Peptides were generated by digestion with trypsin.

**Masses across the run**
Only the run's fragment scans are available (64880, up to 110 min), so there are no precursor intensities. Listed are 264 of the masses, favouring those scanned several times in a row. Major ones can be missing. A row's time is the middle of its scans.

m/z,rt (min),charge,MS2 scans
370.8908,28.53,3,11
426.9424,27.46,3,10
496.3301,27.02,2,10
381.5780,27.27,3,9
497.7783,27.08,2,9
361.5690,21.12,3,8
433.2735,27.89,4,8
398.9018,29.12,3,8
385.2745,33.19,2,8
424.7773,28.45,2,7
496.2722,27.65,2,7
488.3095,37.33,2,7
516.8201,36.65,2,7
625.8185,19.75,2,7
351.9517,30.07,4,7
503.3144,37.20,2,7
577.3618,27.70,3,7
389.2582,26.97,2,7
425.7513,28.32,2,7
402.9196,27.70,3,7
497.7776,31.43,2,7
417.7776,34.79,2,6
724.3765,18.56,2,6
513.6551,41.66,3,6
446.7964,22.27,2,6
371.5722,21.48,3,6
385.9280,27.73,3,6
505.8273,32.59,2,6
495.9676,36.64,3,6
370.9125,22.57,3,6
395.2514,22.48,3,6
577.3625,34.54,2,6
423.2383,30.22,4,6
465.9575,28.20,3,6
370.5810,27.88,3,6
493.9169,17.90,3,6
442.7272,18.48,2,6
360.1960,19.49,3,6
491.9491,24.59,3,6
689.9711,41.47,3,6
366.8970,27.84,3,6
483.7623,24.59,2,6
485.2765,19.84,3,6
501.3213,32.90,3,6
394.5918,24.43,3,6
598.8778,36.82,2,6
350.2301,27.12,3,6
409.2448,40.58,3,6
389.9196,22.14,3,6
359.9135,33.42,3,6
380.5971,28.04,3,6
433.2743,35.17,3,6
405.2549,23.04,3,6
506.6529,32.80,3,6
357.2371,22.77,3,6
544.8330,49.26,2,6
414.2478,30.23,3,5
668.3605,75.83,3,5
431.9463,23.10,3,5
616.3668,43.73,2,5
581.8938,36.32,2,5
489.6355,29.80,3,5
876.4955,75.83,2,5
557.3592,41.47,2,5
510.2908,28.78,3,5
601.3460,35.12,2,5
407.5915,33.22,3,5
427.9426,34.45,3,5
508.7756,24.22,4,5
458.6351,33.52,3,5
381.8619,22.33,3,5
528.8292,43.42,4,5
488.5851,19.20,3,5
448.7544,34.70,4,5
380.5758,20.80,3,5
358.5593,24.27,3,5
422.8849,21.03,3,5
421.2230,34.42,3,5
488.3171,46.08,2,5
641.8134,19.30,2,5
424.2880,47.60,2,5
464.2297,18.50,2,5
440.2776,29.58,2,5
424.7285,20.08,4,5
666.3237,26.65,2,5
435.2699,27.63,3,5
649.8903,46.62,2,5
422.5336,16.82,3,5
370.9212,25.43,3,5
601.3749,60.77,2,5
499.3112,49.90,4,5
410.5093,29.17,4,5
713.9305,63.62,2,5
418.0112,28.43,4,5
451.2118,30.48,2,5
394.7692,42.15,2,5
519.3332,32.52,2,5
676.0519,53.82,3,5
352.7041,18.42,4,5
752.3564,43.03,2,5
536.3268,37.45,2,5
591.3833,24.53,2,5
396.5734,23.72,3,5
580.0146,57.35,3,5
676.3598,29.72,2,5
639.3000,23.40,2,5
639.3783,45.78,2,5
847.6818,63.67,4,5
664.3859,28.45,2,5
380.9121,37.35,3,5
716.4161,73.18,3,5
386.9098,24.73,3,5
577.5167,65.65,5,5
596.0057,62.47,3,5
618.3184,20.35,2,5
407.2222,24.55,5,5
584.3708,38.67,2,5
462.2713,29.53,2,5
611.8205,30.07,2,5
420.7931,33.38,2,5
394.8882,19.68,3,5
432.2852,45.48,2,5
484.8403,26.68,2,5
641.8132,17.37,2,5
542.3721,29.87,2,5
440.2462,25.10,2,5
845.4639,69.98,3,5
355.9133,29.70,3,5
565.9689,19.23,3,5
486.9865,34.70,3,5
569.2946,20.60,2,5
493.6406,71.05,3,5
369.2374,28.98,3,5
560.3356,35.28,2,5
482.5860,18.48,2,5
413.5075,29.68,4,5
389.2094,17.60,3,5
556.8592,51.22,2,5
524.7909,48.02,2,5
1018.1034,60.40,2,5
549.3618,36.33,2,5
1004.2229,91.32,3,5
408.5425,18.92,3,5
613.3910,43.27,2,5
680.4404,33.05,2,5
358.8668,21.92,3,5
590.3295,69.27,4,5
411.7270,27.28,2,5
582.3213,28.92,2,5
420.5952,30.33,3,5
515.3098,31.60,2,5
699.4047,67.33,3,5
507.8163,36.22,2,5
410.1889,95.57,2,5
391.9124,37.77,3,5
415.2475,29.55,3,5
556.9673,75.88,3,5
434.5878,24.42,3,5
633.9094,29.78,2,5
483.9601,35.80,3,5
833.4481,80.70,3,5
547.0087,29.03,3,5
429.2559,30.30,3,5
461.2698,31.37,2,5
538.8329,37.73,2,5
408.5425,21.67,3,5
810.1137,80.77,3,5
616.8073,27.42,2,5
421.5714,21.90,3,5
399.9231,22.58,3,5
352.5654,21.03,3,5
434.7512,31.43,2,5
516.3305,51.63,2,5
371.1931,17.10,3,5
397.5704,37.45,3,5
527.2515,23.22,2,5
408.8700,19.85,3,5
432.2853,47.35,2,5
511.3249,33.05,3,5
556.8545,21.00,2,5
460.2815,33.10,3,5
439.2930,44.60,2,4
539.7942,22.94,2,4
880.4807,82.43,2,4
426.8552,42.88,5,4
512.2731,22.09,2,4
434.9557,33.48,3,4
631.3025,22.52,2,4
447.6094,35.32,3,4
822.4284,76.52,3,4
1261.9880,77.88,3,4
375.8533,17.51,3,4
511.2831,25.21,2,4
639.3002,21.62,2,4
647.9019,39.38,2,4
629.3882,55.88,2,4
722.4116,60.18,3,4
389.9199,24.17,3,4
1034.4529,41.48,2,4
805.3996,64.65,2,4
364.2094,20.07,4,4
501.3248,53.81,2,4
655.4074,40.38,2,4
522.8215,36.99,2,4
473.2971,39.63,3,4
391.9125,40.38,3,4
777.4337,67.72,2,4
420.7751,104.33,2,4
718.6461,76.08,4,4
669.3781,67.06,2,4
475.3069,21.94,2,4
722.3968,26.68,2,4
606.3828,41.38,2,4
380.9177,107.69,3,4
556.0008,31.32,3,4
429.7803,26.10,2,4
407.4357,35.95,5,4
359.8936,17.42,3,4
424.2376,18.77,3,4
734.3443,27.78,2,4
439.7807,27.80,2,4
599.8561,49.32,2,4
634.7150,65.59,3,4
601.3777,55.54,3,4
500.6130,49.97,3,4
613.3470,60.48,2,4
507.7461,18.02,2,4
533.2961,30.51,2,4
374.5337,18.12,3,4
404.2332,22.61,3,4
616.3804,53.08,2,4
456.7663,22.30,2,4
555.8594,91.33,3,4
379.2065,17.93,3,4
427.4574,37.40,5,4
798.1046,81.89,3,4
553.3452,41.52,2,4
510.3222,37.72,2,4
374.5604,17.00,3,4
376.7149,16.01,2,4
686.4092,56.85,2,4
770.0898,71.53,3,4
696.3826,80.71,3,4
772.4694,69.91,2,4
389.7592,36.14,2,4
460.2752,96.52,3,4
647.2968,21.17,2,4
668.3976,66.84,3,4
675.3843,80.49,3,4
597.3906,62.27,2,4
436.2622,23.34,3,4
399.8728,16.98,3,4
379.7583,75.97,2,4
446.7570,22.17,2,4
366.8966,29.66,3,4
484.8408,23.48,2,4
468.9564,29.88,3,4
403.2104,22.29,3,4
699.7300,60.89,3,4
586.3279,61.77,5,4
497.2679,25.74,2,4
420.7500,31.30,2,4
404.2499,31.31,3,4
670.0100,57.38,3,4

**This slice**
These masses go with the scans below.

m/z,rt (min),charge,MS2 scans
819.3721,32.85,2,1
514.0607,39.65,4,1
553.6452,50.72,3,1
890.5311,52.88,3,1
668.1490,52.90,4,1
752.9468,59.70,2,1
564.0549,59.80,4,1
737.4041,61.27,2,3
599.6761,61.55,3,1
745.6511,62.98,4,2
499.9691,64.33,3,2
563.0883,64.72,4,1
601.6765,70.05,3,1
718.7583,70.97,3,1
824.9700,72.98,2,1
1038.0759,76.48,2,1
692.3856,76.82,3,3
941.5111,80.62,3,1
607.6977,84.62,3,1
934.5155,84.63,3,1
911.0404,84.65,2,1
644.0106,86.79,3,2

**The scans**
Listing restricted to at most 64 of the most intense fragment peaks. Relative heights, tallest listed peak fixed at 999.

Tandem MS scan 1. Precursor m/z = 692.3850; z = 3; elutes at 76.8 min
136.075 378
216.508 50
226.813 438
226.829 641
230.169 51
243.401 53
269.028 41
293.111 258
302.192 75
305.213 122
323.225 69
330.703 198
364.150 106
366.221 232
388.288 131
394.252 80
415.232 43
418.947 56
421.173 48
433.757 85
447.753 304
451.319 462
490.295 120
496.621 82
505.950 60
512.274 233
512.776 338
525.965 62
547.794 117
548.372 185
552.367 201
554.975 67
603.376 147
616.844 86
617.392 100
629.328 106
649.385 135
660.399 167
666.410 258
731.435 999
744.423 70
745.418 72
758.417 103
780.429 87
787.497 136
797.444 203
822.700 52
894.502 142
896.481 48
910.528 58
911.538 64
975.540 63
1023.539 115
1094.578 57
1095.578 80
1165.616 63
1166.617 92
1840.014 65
Peak assignments:
y1 +K(tmtpro)	451.319
y2 +T	552.367
y3 +N	666.410
y4 +M	797.444
y5 +L	910.528
b2 +(tmtpro)-GQ	490.295
b3 +I	603.376
b4 +G	660.399
b5 +A	731.435
b6 +Y	894.502
b7 +E	1023.539
b8 +A	1094.578
b9 +A	1165.616
y3-NH3	649.385
y4-NH3	780.429
internal YE	293.111
internal AYE	364.150
internal GAYE	421.173
imm. Y	136.075
cleaved tag	305.213
y5 13C	911.538
Rank 1: (tmtpro)-GQIGAYEAALMNTK(tmtpro) (99%)

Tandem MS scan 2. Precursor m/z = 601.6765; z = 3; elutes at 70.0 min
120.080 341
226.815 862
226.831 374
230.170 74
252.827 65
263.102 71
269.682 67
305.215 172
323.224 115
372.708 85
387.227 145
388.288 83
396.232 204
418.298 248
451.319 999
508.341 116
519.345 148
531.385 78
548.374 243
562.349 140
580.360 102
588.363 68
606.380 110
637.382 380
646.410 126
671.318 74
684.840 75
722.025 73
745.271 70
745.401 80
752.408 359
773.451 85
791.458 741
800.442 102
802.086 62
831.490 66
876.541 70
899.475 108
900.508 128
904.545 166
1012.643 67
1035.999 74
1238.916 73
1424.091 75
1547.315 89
Peak assignments:
y1 +K(tmtpro)	451.319
y2 +E	580.360
y3 +G	637.382
y4 +D	752.408
y5 +F	899.475
b1 +(tmtpro)-L	418.298
b2 +T	519.345
b3 +S	606.380
b5 +QG	791.458
b6 +L	904.545
y2-H2O	562.349
b3-H2O	588.363
b5-H2O	773.451
a6	876.541
internal FD	263.102
imm. F	120.080
cleaved tag	305.215
Rank 1: (tmtpro)-LTSQGLFDGEK(tmtpro) (99%)

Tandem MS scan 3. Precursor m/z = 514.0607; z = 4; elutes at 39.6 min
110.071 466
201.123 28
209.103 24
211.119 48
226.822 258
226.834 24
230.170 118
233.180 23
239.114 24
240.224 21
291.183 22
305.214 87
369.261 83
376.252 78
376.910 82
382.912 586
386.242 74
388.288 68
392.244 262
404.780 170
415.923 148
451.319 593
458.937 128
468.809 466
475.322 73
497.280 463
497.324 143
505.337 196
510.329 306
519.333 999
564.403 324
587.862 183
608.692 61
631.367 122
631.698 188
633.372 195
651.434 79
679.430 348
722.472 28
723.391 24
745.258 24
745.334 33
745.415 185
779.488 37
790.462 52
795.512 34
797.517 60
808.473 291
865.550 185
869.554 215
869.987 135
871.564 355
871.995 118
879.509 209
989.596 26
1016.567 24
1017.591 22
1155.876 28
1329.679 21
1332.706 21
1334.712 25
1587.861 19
Peak assignments:
y1 +K(tmtpro)	451.319
y2 +L	564.403
y3 +D	679.430
y4 +E	808.473
y5 +A	879.509
y6 +H	1016.567
b1++ +(tmtpro)-K(tmtpro)	369.261
b2++ +A	404.780
b3++ +Q	468.809
b4++ +T	519.333
b5++ +H	587.862
b5+++	392.244
b6+++ +A	415.923
b7+++ +E	458.937
b8++ +D	745.415
b8+++	497.280
y4-H2O	790.462
b4-H2O++	510.329
internal HA	209.103
internal TH-CO	211.119
internal TH	239.114
imm. H	110.071
cleaved tag	305.214
Rank 1: (tmtpro)-K(tmtpro)AQTHAEDLK(tmtpro) (99%)

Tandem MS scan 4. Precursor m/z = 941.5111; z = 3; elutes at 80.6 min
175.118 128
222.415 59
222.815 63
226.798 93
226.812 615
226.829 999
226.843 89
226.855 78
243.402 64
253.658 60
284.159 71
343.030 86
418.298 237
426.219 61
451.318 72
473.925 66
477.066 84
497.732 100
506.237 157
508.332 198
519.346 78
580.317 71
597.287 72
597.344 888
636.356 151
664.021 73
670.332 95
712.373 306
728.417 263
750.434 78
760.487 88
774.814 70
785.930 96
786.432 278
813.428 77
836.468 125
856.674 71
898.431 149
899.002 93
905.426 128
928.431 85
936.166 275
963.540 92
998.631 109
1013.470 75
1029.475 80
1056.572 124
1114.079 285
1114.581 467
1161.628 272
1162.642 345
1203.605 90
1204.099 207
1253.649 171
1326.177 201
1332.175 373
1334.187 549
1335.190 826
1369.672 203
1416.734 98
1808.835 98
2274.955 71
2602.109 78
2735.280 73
Peak assignments: no assignments
Rank 1: no reliable match
Part of the spectrum fits: (tmtpro)-YSDNGSTLSAVNFPEVSLPLHGGR, 3+, precursor 941.15. Ions: y1 175.118, y4 426.219, y6 636.356, y8 836.468, b6 928.431, b7 1029.475

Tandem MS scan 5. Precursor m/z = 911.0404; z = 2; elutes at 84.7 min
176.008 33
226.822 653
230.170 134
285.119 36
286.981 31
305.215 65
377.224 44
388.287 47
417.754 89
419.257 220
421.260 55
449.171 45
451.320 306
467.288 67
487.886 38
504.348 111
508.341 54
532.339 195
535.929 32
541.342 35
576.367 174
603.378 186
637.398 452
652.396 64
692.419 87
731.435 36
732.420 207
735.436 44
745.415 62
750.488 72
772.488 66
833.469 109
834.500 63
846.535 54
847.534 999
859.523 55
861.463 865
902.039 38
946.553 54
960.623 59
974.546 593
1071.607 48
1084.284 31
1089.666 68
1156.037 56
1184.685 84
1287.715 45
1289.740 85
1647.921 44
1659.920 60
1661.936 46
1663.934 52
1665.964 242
Peak assignments:
y1 +K(tmtpro)	451.320
y2 +W	637.398
y3 +I	750.488
y4 +P	847.534
y5 +I	960.623
y6 +E	1089.666
y8 +AE	1289.740
b1 +(tmtpro)-N	419.257
b2 +I	532.339
b3 +A	603.378
b4 +E	732.420
b5 +E	861.463
b6 +I	974.546
b7 +P	1071.607
b8 +I	1184.685
a2	504.348
a5	833.469
a6	946.553
p-H2O++	902.039
cleaved tag	305.215
Rank 1: (tmtpro)-NIAEEIPIWK(tmtpro) (99%)

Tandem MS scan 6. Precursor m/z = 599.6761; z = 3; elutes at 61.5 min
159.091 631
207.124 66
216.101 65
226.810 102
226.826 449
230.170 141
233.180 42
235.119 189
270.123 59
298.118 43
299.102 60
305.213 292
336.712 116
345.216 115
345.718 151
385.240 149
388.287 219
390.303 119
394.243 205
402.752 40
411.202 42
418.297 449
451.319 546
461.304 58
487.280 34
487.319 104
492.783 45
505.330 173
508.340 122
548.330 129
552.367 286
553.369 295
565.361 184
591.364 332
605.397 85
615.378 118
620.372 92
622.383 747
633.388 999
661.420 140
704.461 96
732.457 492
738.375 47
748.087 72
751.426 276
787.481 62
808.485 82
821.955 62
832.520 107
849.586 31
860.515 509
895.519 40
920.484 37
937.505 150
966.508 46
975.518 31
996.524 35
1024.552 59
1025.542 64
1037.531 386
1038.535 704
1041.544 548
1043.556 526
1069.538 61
Peak assignments:
y1 +K(tmtpro)	451.319
y2 +N	565.361
y3 +G	622.383
y4 +E	751.426
y5 +W	937.505
b1 +(tmtpro)-I	418.297
b2 +S	505.330
b3 +Q	633.388
b4 +V	732.457
b5 +Q	860.515
y5-NH3	920.484
b2-H2O	487.319
b3-H2O	615.378
a1	390.303
a3	605.397
a4	704.461
a5	832.520
imm. W	159.091
cleaved tag	305.213
Rank 1: (tmtpro)-ISQVQWEGNK(tmtpro) (99%)

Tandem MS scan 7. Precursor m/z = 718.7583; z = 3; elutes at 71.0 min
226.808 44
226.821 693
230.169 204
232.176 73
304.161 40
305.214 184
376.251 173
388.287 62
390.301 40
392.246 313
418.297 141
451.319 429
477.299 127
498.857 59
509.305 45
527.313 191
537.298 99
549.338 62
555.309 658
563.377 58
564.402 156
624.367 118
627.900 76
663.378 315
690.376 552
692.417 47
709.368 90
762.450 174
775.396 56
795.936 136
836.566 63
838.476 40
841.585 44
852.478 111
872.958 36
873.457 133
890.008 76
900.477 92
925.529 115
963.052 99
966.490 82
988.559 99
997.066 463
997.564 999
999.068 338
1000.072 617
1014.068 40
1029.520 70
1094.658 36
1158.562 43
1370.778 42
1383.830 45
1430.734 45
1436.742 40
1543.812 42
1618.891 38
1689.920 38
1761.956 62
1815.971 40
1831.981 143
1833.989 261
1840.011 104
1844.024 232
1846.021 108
Peak assignments:
y1 +K(tmtpro)	451.319
y2 +L	564.402
y3++ +K(tmtpro)	498.857
y4++ +E	563.377
y5++ +E	627.900
y6 +E	1383.830
y6++	692.417
y9++ +TFF	890.008
b1 +(tmtpro)-A	376.251
b2 +T	477.299
b3 +F	624.367
b5 +FE	900.477
b6 +E	1029.520
b7 +E	1158.562
b8++ +K(tmtpro)	795.936
b9++ +L	852.478
cleaved tag	305.214
Rank 1: (tmtpro)-ATFFEEEK(tmtpro)LK(tmtpro) (99%)

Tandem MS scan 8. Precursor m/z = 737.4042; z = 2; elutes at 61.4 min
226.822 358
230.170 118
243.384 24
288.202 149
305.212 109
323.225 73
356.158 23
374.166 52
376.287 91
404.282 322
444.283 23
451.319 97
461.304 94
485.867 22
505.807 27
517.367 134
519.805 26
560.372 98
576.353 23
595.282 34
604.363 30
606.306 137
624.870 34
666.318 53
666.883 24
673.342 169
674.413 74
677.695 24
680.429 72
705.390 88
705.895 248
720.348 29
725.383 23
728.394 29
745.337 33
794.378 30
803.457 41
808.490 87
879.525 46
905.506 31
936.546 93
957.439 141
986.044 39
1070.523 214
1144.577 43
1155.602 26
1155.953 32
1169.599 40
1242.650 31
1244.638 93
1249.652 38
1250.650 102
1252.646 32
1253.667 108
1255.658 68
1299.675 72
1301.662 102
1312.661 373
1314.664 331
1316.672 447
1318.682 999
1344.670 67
Peak assignments:
y5	595.282
y6 +A	666.318
y7 +Q	794.378
y8 +Y	957.439
y9 +I	1070.523
b1 +(tmtpro)-V	404.282
b2 +I	517.367
b3 +Y	680.429
b4 +Q	808.490
b5 +A	879.525
b6 +G	936.546
y3-NH3	374.166
a1	376.287
p-H2O++	728.394
cleaved tag	305.212
Rank 1: (tmtpro)-VIYQAGFTDR (99%)

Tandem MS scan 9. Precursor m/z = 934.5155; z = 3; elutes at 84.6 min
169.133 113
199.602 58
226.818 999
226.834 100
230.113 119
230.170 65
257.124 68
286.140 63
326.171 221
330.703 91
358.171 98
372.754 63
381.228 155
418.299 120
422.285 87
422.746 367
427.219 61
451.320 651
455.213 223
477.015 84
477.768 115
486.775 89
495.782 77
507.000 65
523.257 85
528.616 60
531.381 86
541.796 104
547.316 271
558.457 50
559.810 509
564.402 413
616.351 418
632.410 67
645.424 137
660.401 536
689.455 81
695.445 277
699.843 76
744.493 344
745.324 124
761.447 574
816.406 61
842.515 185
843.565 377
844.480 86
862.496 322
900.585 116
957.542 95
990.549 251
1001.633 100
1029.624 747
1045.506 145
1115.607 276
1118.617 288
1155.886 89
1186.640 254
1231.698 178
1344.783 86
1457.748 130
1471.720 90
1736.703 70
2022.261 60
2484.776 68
Peak assignments:
y1 +K(tmtpro)	451.320
y2 +L	564.402
y3 +M	695.445
y4 +F	842.515
y5 +D	957.542
y7 +GT	1115.607
y8 +A	1186.640
b2 +(tmtpro)-NQ	547.316
b3 +L	660.401
b4 +T	761.447
b5 +T	862.496
b6 +Q	990.549
b7 +Q	1118.617
b8 +L	1231.698
b9 +I	1344.783
b5-H2O	844.480
a3	632.410
internal AGT	230.113
internal IN(deam)G	286.140
internal TQQ	358.171
Rank 1: (tmtpro)-NQLTTQQLIN(deam)GVAGTDFMLK(tmtpro) (90%)

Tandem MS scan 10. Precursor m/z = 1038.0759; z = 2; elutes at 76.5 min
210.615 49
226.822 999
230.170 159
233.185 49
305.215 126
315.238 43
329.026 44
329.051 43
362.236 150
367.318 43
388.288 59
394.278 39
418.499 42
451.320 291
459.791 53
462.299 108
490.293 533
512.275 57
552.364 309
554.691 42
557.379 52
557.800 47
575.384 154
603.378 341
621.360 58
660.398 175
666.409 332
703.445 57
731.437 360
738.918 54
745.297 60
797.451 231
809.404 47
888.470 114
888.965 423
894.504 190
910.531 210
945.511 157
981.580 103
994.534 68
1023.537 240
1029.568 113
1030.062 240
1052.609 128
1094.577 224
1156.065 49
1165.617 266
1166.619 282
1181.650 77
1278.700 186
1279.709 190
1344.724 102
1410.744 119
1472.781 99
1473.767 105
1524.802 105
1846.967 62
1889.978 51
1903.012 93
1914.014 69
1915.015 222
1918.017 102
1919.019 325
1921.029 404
The same neutral mass as scan 1, at another charge and at about the same time. Shared peaks include scan 1's b7, b8, b9, y1, y2, y3, y4 and y5.
Peak assignments:
y1 +K(tmtpro)	451.320
y2 +T	552.364
y3 +N	666.409
y4 +M	797.451
y5 +L	910.531
y6 +A	981.580
y7 +A	1052.609
y8 +E	1181.650
y9 +Y	1344.724
y11 +GA	1472.781
b1 +(tmtpro)-G	362.236
b2 +Q	490.293
b3 +I	603.378
b4 +G	660.398
b5 +A	731.437
b6 +Y	894.504
b7 +E	1023.537
b8 +A	1094.577
b9 +A	1165.617
b10 +L	1278.700
a2	462.299
a3	575.384
a5	703.445
p-NH3++	1029.568
cleaved tag	305.215
p-NH3++ 13C	1030.062
b9 13C	1166.619
b10 13C	1279.709
Rank 1: (tmtpro)-GQIGAYEAALMNTK(tmtpro) (99%)

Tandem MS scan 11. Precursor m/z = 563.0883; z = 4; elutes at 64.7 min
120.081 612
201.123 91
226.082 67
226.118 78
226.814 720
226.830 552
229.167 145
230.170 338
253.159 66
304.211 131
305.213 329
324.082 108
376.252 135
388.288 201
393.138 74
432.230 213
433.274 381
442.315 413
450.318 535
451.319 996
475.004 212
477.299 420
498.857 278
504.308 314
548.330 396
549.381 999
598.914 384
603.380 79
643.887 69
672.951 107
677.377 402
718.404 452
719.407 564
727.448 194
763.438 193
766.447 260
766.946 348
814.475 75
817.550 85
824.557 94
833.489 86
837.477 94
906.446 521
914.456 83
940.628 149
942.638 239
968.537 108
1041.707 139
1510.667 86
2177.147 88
Peak assignments:
y1 +K(tmtpro)	451.319
y2++ +K(tmtpro)	442.315
y3++ +L	498.857
y4++ +T	549.381
y5++ +V	598.914
b2 +(tmtpro)-TA	477.299
b3 +A	548.330
b4 +E	677.377
b6 +ND	906.446
imm. F	120.081
cleaved tag	305.213
Rank 1: (tmtpro)-TAAENDFVTLK(tmtpro)K(tmtpro) (98%)

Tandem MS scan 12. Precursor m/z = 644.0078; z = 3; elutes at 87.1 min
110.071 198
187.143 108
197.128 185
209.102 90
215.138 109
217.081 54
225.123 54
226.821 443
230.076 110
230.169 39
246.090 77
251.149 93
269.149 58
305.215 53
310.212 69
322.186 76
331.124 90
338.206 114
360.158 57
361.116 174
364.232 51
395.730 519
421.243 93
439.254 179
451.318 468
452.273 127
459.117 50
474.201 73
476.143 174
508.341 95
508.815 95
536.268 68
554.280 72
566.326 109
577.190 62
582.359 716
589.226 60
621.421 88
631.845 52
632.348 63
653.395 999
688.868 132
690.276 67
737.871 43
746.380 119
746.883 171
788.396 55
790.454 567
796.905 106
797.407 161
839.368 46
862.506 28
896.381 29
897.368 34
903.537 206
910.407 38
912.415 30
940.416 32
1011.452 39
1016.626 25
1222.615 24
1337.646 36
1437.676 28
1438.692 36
Peak assignments: no assignments
Rank 1: none found

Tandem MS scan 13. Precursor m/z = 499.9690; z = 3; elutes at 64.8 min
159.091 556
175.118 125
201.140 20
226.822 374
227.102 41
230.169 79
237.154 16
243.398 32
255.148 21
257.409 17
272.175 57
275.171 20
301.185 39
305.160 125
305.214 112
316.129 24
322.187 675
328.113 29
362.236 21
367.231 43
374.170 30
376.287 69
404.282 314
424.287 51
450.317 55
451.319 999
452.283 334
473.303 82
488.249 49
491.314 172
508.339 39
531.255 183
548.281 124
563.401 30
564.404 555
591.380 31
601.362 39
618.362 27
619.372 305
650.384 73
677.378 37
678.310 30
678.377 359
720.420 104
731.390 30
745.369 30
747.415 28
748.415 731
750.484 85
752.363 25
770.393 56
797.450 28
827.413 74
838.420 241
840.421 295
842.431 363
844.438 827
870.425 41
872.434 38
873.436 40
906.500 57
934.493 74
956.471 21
Peak assignments:
y1 +K(tmtpro)	451.319
y2 +I	564.404
y3 +W	750.484
b1 +(tmtpro)-V	404.282
b2 +S	491.314
b3 +Q	619.372
b4 +E	748.415
b5 +W	934.493
y3-NH3++	367.231
b2-H2O	473.303
b3-H2O	601.362
b4-NH3	731.390
a1	376.287
a3	591.380
a4	720.420
a5	906.500
internal EW	316.129
imm. W	159.091
cleaved tag	305.214
Rank 1: (tmtpro)-VSQEWIK(tmtpro) (99%)

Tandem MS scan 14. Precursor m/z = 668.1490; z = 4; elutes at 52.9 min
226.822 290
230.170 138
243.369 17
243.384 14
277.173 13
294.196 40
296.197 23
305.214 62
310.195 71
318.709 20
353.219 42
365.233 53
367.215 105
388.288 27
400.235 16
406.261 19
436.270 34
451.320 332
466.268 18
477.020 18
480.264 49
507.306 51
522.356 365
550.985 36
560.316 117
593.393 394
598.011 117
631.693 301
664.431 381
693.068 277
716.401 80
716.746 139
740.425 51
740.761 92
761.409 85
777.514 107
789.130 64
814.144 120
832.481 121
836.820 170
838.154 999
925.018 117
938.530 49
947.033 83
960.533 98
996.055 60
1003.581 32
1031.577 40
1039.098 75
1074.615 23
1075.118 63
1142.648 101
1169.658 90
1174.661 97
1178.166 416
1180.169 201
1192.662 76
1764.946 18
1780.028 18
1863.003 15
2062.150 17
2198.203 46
Peak assignments:
y1 +K(tmtpro)	451.320
y2 +A	522.356
y3 +A	593.393
y4 +A	664.431
y5 +I	777.514
b1 +(tmtpro)-T	406.261
b3++ +GR	310.195
b4++ +N	367.215
b6++ +PQ(deam)	480.264
b10+++	560.316
b11+++ +I	598.011
b12++ +T	947.033
b12+++	631.693
b13++ +I	1003.581
b14++ +A	1039.098
b14+++	693.068
b15++ +A	1074.615
b15+++	716.746
b16+++ +A	740.425
b4-NH3	716.401
b12-NH3++	938.530
cleaved tag	305.214
b16+++ 13C	740.761
Rank 1: (tmtpro)-TGRNPQ(deam)TGK(tmtpro)EITIAAAK(tmtpro) (90%); else (tmtpro)-TGRN(deam)PQTGK(tmtpro)EITIAAAK(tmtpro) (5%)

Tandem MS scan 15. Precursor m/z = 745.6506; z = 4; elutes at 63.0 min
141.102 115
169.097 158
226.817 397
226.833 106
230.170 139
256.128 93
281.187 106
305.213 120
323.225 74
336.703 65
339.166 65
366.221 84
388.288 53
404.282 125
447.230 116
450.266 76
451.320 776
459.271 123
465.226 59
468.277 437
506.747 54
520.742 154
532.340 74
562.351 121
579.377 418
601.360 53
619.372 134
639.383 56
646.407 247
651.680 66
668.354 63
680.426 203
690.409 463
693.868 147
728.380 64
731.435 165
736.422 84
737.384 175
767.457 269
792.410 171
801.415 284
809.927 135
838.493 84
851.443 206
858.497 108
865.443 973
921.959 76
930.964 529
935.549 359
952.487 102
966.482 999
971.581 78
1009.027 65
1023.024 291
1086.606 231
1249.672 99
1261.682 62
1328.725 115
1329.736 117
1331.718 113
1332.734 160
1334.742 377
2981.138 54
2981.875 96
Peak assignments:
y1 +K(tmtpro)	451.320
y2 +Q	579.377
y3 +T	680.426
y4 +S	767.457
y5 +A	838.493
y6 +P	935.549
y6++	468.277
b1 +(tmtpro)-V	404.282
b3 +GA	532.340
b4 +S	619.372
b5 +A	690.409
b7 +PA	858.497
b8 +I	971.581
b9 +D	1086.606
b10 +Y	1249.672
b11++ +H	693.868
b12++ +S	737.384
b13++ +Q	801.415
b14++ +Q	865.443
b15++ +M	930.964
b16++ +A	966.482
b17++ +L	1023.024
y2-NH3	562.351
y6-H2O++	459.271
b4-H2O	601.360
b12-H2O++	728.380
b13-H2O++	792.410
b15-H2O++	921.959
internal AP-CO	141.102
internal AP	169.097
internal SAP	256.128
cleaved tag	305.213
Rank 1: (tmtpro)-VGASAPAIDYHSQQMALPASTQK(tmtpro) (99%)

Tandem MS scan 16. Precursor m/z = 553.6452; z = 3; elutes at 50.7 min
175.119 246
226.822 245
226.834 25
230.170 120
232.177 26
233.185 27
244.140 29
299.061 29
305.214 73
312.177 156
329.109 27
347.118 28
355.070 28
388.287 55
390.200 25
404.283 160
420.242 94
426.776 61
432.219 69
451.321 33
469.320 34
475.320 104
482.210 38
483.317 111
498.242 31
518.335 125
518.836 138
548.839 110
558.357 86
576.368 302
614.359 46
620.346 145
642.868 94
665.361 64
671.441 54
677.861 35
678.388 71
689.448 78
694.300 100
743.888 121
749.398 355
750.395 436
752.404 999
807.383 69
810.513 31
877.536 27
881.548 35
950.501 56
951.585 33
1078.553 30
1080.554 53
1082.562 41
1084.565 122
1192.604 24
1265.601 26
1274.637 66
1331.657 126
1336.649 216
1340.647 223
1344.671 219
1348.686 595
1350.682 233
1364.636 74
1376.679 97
Peak assignments:
y1 +R	175.119
y4 +GAE	432.219
y6 +MM	694.300
y7 +I	807.383
y8++ +K(tmtpro)	620.346
b1 +(tmtpro)-D	420.242
b2++ +K(tmtpro)	426.776
b3++ +I	483.317
b4++ +M	548.839
b5++ +M	614.359
b6++ +G	642.868
b7++ +A	678.388
cleaved tag	305.214
Rank 1: (tmtpro)-DK(tmtpro)IMMGAER (99%)

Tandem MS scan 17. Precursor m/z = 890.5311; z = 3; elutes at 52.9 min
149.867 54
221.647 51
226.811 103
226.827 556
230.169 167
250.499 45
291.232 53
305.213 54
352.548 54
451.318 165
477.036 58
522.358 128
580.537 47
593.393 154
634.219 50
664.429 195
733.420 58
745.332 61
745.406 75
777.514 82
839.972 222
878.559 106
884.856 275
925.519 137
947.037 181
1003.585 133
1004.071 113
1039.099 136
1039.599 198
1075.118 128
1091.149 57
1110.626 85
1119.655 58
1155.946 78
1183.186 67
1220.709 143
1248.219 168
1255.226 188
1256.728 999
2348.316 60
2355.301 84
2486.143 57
The same neutral mass as scan 14, in a different charge state and at about the same time. The peaks in common include scan 14's b12++, b13++, b14++, y1, y2, y3, y4 and y5.
Peak assignments:
y1 +K(tmtpro)	451.318
y2 +A	522.358
y3 +A	593.393
y4 +A	664.429
y5 +I	777.514
y6 +T	878.559
b4	733.420
b10++	839.972
b12++ +IT	947.037
b13++ +I	1003.585
b14++ +A	1039.099
p-NH3+++	884.856
cleaved tag	305.213
b14++ 13C	1039.599
Rank 1: (tmtpro)-TGRNPQ(deam)TGK(tmtpro)EITIAAAK(tmtpro) (85%); else (tmtpro)-TGRN(deam)PQTGK(tmtpro)EITIAAAK(tmtpro) (5%)

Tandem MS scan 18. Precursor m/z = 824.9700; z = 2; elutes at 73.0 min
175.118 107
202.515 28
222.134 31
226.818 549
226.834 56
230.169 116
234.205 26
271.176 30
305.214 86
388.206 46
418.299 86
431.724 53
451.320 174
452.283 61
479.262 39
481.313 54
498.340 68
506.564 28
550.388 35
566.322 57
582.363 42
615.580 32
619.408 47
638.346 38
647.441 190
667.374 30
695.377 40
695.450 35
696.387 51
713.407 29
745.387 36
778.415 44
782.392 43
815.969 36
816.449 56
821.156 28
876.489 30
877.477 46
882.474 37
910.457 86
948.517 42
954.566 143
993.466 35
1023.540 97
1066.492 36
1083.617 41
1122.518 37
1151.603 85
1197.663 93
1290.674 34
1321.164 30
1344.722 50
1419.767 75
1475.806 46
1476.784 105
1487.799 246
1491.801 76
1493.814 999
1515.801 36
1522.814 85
Peak assignments:
y1 +R	175.118
y4 +PLL	498.340
y8	954.566
y9 +E	1083.617
y10 +N	1197.663
b1 +(tmtpro)-F	452.283
b2 +N	566.322
b3 +E	695.377
b4 +S	782.392
b5 +Q	910.457
b6 +I	1023.540
b7 +Q	1151.603
y2-NH3	271.176
y4-NH3	481.313
b9-NH3	1344.722
a3	667.374
p-H2O++	815.969
p-NH3++	816.449
cleaved tag	305.214
Rank 1: (tmtpro)-FNESQIQPLLR (99%)

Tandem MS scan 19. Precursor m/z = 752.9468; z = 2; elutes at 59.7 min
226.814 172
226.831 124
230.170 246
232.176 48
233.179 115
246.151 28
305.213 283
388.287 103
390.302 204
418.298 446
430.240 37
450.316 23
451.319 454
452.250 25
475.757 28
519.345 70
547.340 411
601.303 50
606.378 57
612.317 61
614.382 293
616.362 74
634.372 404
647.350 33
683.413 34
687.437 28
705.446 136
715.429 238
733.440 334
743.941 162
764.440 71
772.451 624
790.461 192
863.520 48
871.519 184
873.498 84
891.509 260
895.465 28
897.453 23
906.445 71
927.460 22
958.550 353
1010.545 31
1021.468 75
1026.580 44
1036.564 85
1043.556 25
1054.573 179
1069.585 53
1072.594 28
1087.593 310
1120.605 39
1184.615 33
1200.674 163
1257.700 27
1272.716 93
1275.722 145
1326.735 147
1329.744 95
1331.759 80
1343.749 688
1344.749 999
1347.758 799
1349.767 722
Peak assignments:
y1 +K(tmtpro)	451.319
y2 +Y	614.382
y3 +T	715.429
y4 +G	772.451
y5 +V	871.519
y6 +S	958.550
y7 +E	1087.593
b1 +(tmtpro)-L	418.298
b2 +E	547.340
b3 +S	634.372
b4 +V	733.440
b5 +G	790.461
b6 +T	891.509
b7 +Y	1054.573
y7-H2O	1069.585
b3-H2O	616.362
b6-H2O	873.498
b7-H2O	1036.564
a1	390.302
a2	519.345
a3	606.378
a4	705.446
a6	863.520
a7	1026.580
p-H2O++	743.941
cleaved tag	305.213
Rank 1: (tmtpro)-LESVGTYK(tmtpro) (99%)

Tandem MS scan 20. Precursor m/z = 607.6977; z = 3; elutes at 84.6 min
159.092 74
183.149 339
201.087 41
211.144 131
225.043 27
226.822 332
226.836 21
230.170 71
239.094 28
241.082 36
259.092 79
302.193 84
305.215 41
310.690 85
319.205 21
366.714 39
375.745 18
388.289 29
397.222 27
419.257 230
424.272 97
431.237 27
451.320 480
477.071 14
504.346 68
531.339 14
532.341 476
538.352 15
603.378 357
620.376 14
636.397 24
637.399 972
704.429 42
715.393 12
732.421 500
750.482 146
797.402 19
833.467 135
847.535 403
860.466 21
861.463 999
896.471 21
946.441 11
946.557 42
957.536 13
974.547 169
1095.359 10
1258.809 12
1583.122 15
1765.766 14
Same neutral mass as scan 5, at another charge and at about the same time. The peaks in common include that scan's b3, b4, b5, b6, y1, y2, y3 and y4.
Peak assignments:
y1 +K(tmtpro)	451.320
y2 +W	637.399
y2++	319.205
y3 +I	750.482
y3++	375.745
y4 +P	847.535
y4++	424.272
b1 +(tmtpro)-N	419.257
b2 +I	532.341
b3 +A	603.378
b4 +E	732.421
b5 +E	861.463
b6 +I	974.547
y2-NH3	620.376
y2-NH3++	310.690
b4-NH3	715.393
a2	504.346
a4	704.429
a5	833.467
a6	946.557
internal IP-CO	183.149
internal AE	201.087
internal IP	211.144
internal EE-H2O	241.082
internal EE	259.092
internal PIW	397.222
imm. W	159.092
cleaved tag	305.215
Rank 1: (tmtpro)-NIAEEIPIWK(tmtpro) (99%)

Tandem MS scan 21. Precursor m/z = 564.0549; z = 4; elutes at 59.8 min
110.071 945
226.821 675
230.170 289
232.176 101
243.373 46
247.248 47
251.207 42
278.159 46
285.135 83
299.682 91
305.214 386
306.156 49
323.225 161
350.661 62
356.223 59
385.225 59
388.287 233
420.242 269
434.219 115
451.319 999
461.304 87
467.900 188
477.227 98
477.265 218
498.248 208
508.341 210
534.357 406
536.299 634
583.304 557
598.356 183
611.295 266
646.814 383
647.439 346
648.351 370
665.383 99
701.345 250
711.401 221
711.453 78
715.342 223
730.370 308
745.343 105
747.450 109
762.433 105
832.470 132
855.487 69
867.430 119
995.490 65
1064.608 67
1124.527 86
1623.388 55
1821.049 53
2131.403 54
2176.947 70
Peak assignments:
y1 +K(tmtpro)	451.319
y2 +M(ox)	598.356
y2++	299.682
y3++ +L	356.223
y8+++	420.242
b2 +(tmtpro)-YD	583.304
b3 +F	730.370
b4 +H	867.430
b4++	434.219
b5 +Q	995.490
b5++	498.248
b6 +E	1124.527
b7++ +P	611.295
b8++ +A	646.814
b9++ +H	715.342
b9+++	477.227
y2-CH4SO	534.357
y3-CH4SO	647.439
internal FH	285.135
internal PAH	306.156
imm. H	110.071
cleaved tag	305.214
Rank 1: (tmtpro)-YDFHQEPAHILM(ox)K(tmtpro) (98%)

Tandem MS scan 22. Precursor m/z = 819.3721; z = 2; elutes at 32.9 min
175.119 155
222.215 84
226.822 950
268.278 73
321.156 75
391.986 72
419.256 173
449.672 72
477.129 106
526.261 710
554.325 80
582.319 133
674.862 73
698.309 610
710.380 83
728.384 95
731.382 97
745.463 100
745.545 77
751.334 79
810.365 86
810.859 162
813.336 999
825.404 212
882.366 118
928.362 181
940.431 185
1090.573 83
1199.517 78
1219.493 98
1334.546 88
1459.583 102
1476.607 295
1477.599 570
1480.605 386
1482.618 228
Peak assignments:
y1 +R	175.119
y4 +STY	526.261
y6 +GD	698.309
y7 +D	813.336
y8 +N(deam)	928.362
y10 +YQ	1219.493
b1 +(tmtpro)-N	419.256
b2 +Y	582.319
b3 +Q	710.380
b4 +N(deam)	825.404
b5 +D	940.431
b8 +GDS	1199.517
y2-NH3	321.156
a2	554.325
p-H2O++	810.365
p-NH3++	810.859
Rank 1: (tmtpro)-NYQN(deam)DGDSTYR (99%)

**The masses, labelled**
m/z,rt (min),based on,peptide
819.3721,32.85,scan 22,(tmtpro)-NYQN(deam)DGDSTYR
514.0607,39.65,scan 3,(tmtpro)-K(tmtpro)AQTHAEDLK(tmtpro)
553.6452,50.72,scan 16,(tmtpro)-DK(tmtpro)IMMGAER
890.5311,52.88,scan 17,(tmtpro)-TGRNPQ(deam)TGK(tmtpro)EITIAAAK(tmtpro) (site uncertain)
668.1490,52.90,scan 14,(tmtpro)-TGRNPQ(deam)TGK(tmtpro)EITIAAAK(tmtpro) (site uncertain)
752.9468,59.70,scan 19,(tmtpro)-LESVGTYK(tmtpro)
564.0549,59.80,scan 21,(tmtpro)-YDFHQEPAHILM(ox)K(tmtpro)
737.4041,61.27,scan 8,(tmtpro)-VIYQAGFTDR
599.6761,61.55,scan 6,(tmtpro)-ISQVQWEGNK(tmtpro)
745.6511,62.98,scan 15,(tmtpro)-VGASAPAIDYHSQQMALPASTQK(tmtpro)
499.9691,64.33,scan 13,(tmtpro)-VSQEWIK(tmtpro)
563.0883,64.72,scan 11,(tmtpro)-TAAENDFVTLK(tmtpro)K(tmtpro)
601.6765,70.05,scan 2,(tmtpro)-LTSQGLFDGEK(tmtpro)
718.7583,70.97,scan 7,(tmtpro)-ATFFEEEK(tmtpro)LK(tmtpro)
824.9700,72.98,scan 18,(tmtpro)-FNESQIQPLLR
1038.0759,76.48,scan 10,(tmtpro)-GQIGAYEAALMNTK(tmtpro)
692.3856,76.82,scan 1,(tmtpro)-GQIGAYEAALMNTK(tmtpro)
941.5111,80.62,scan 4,unknown
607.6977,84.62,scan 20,(tmtpro)-NIAEEIPIWK(tmtpro)
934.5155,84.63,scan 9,(tmtpro)-NQLTTQQLIN(deam)GVAGTDFMLK(tmtpro)
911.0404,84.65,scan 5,(tmtpro)-NIAEEIPIWK(tmtpro)
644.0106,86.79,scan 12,unknown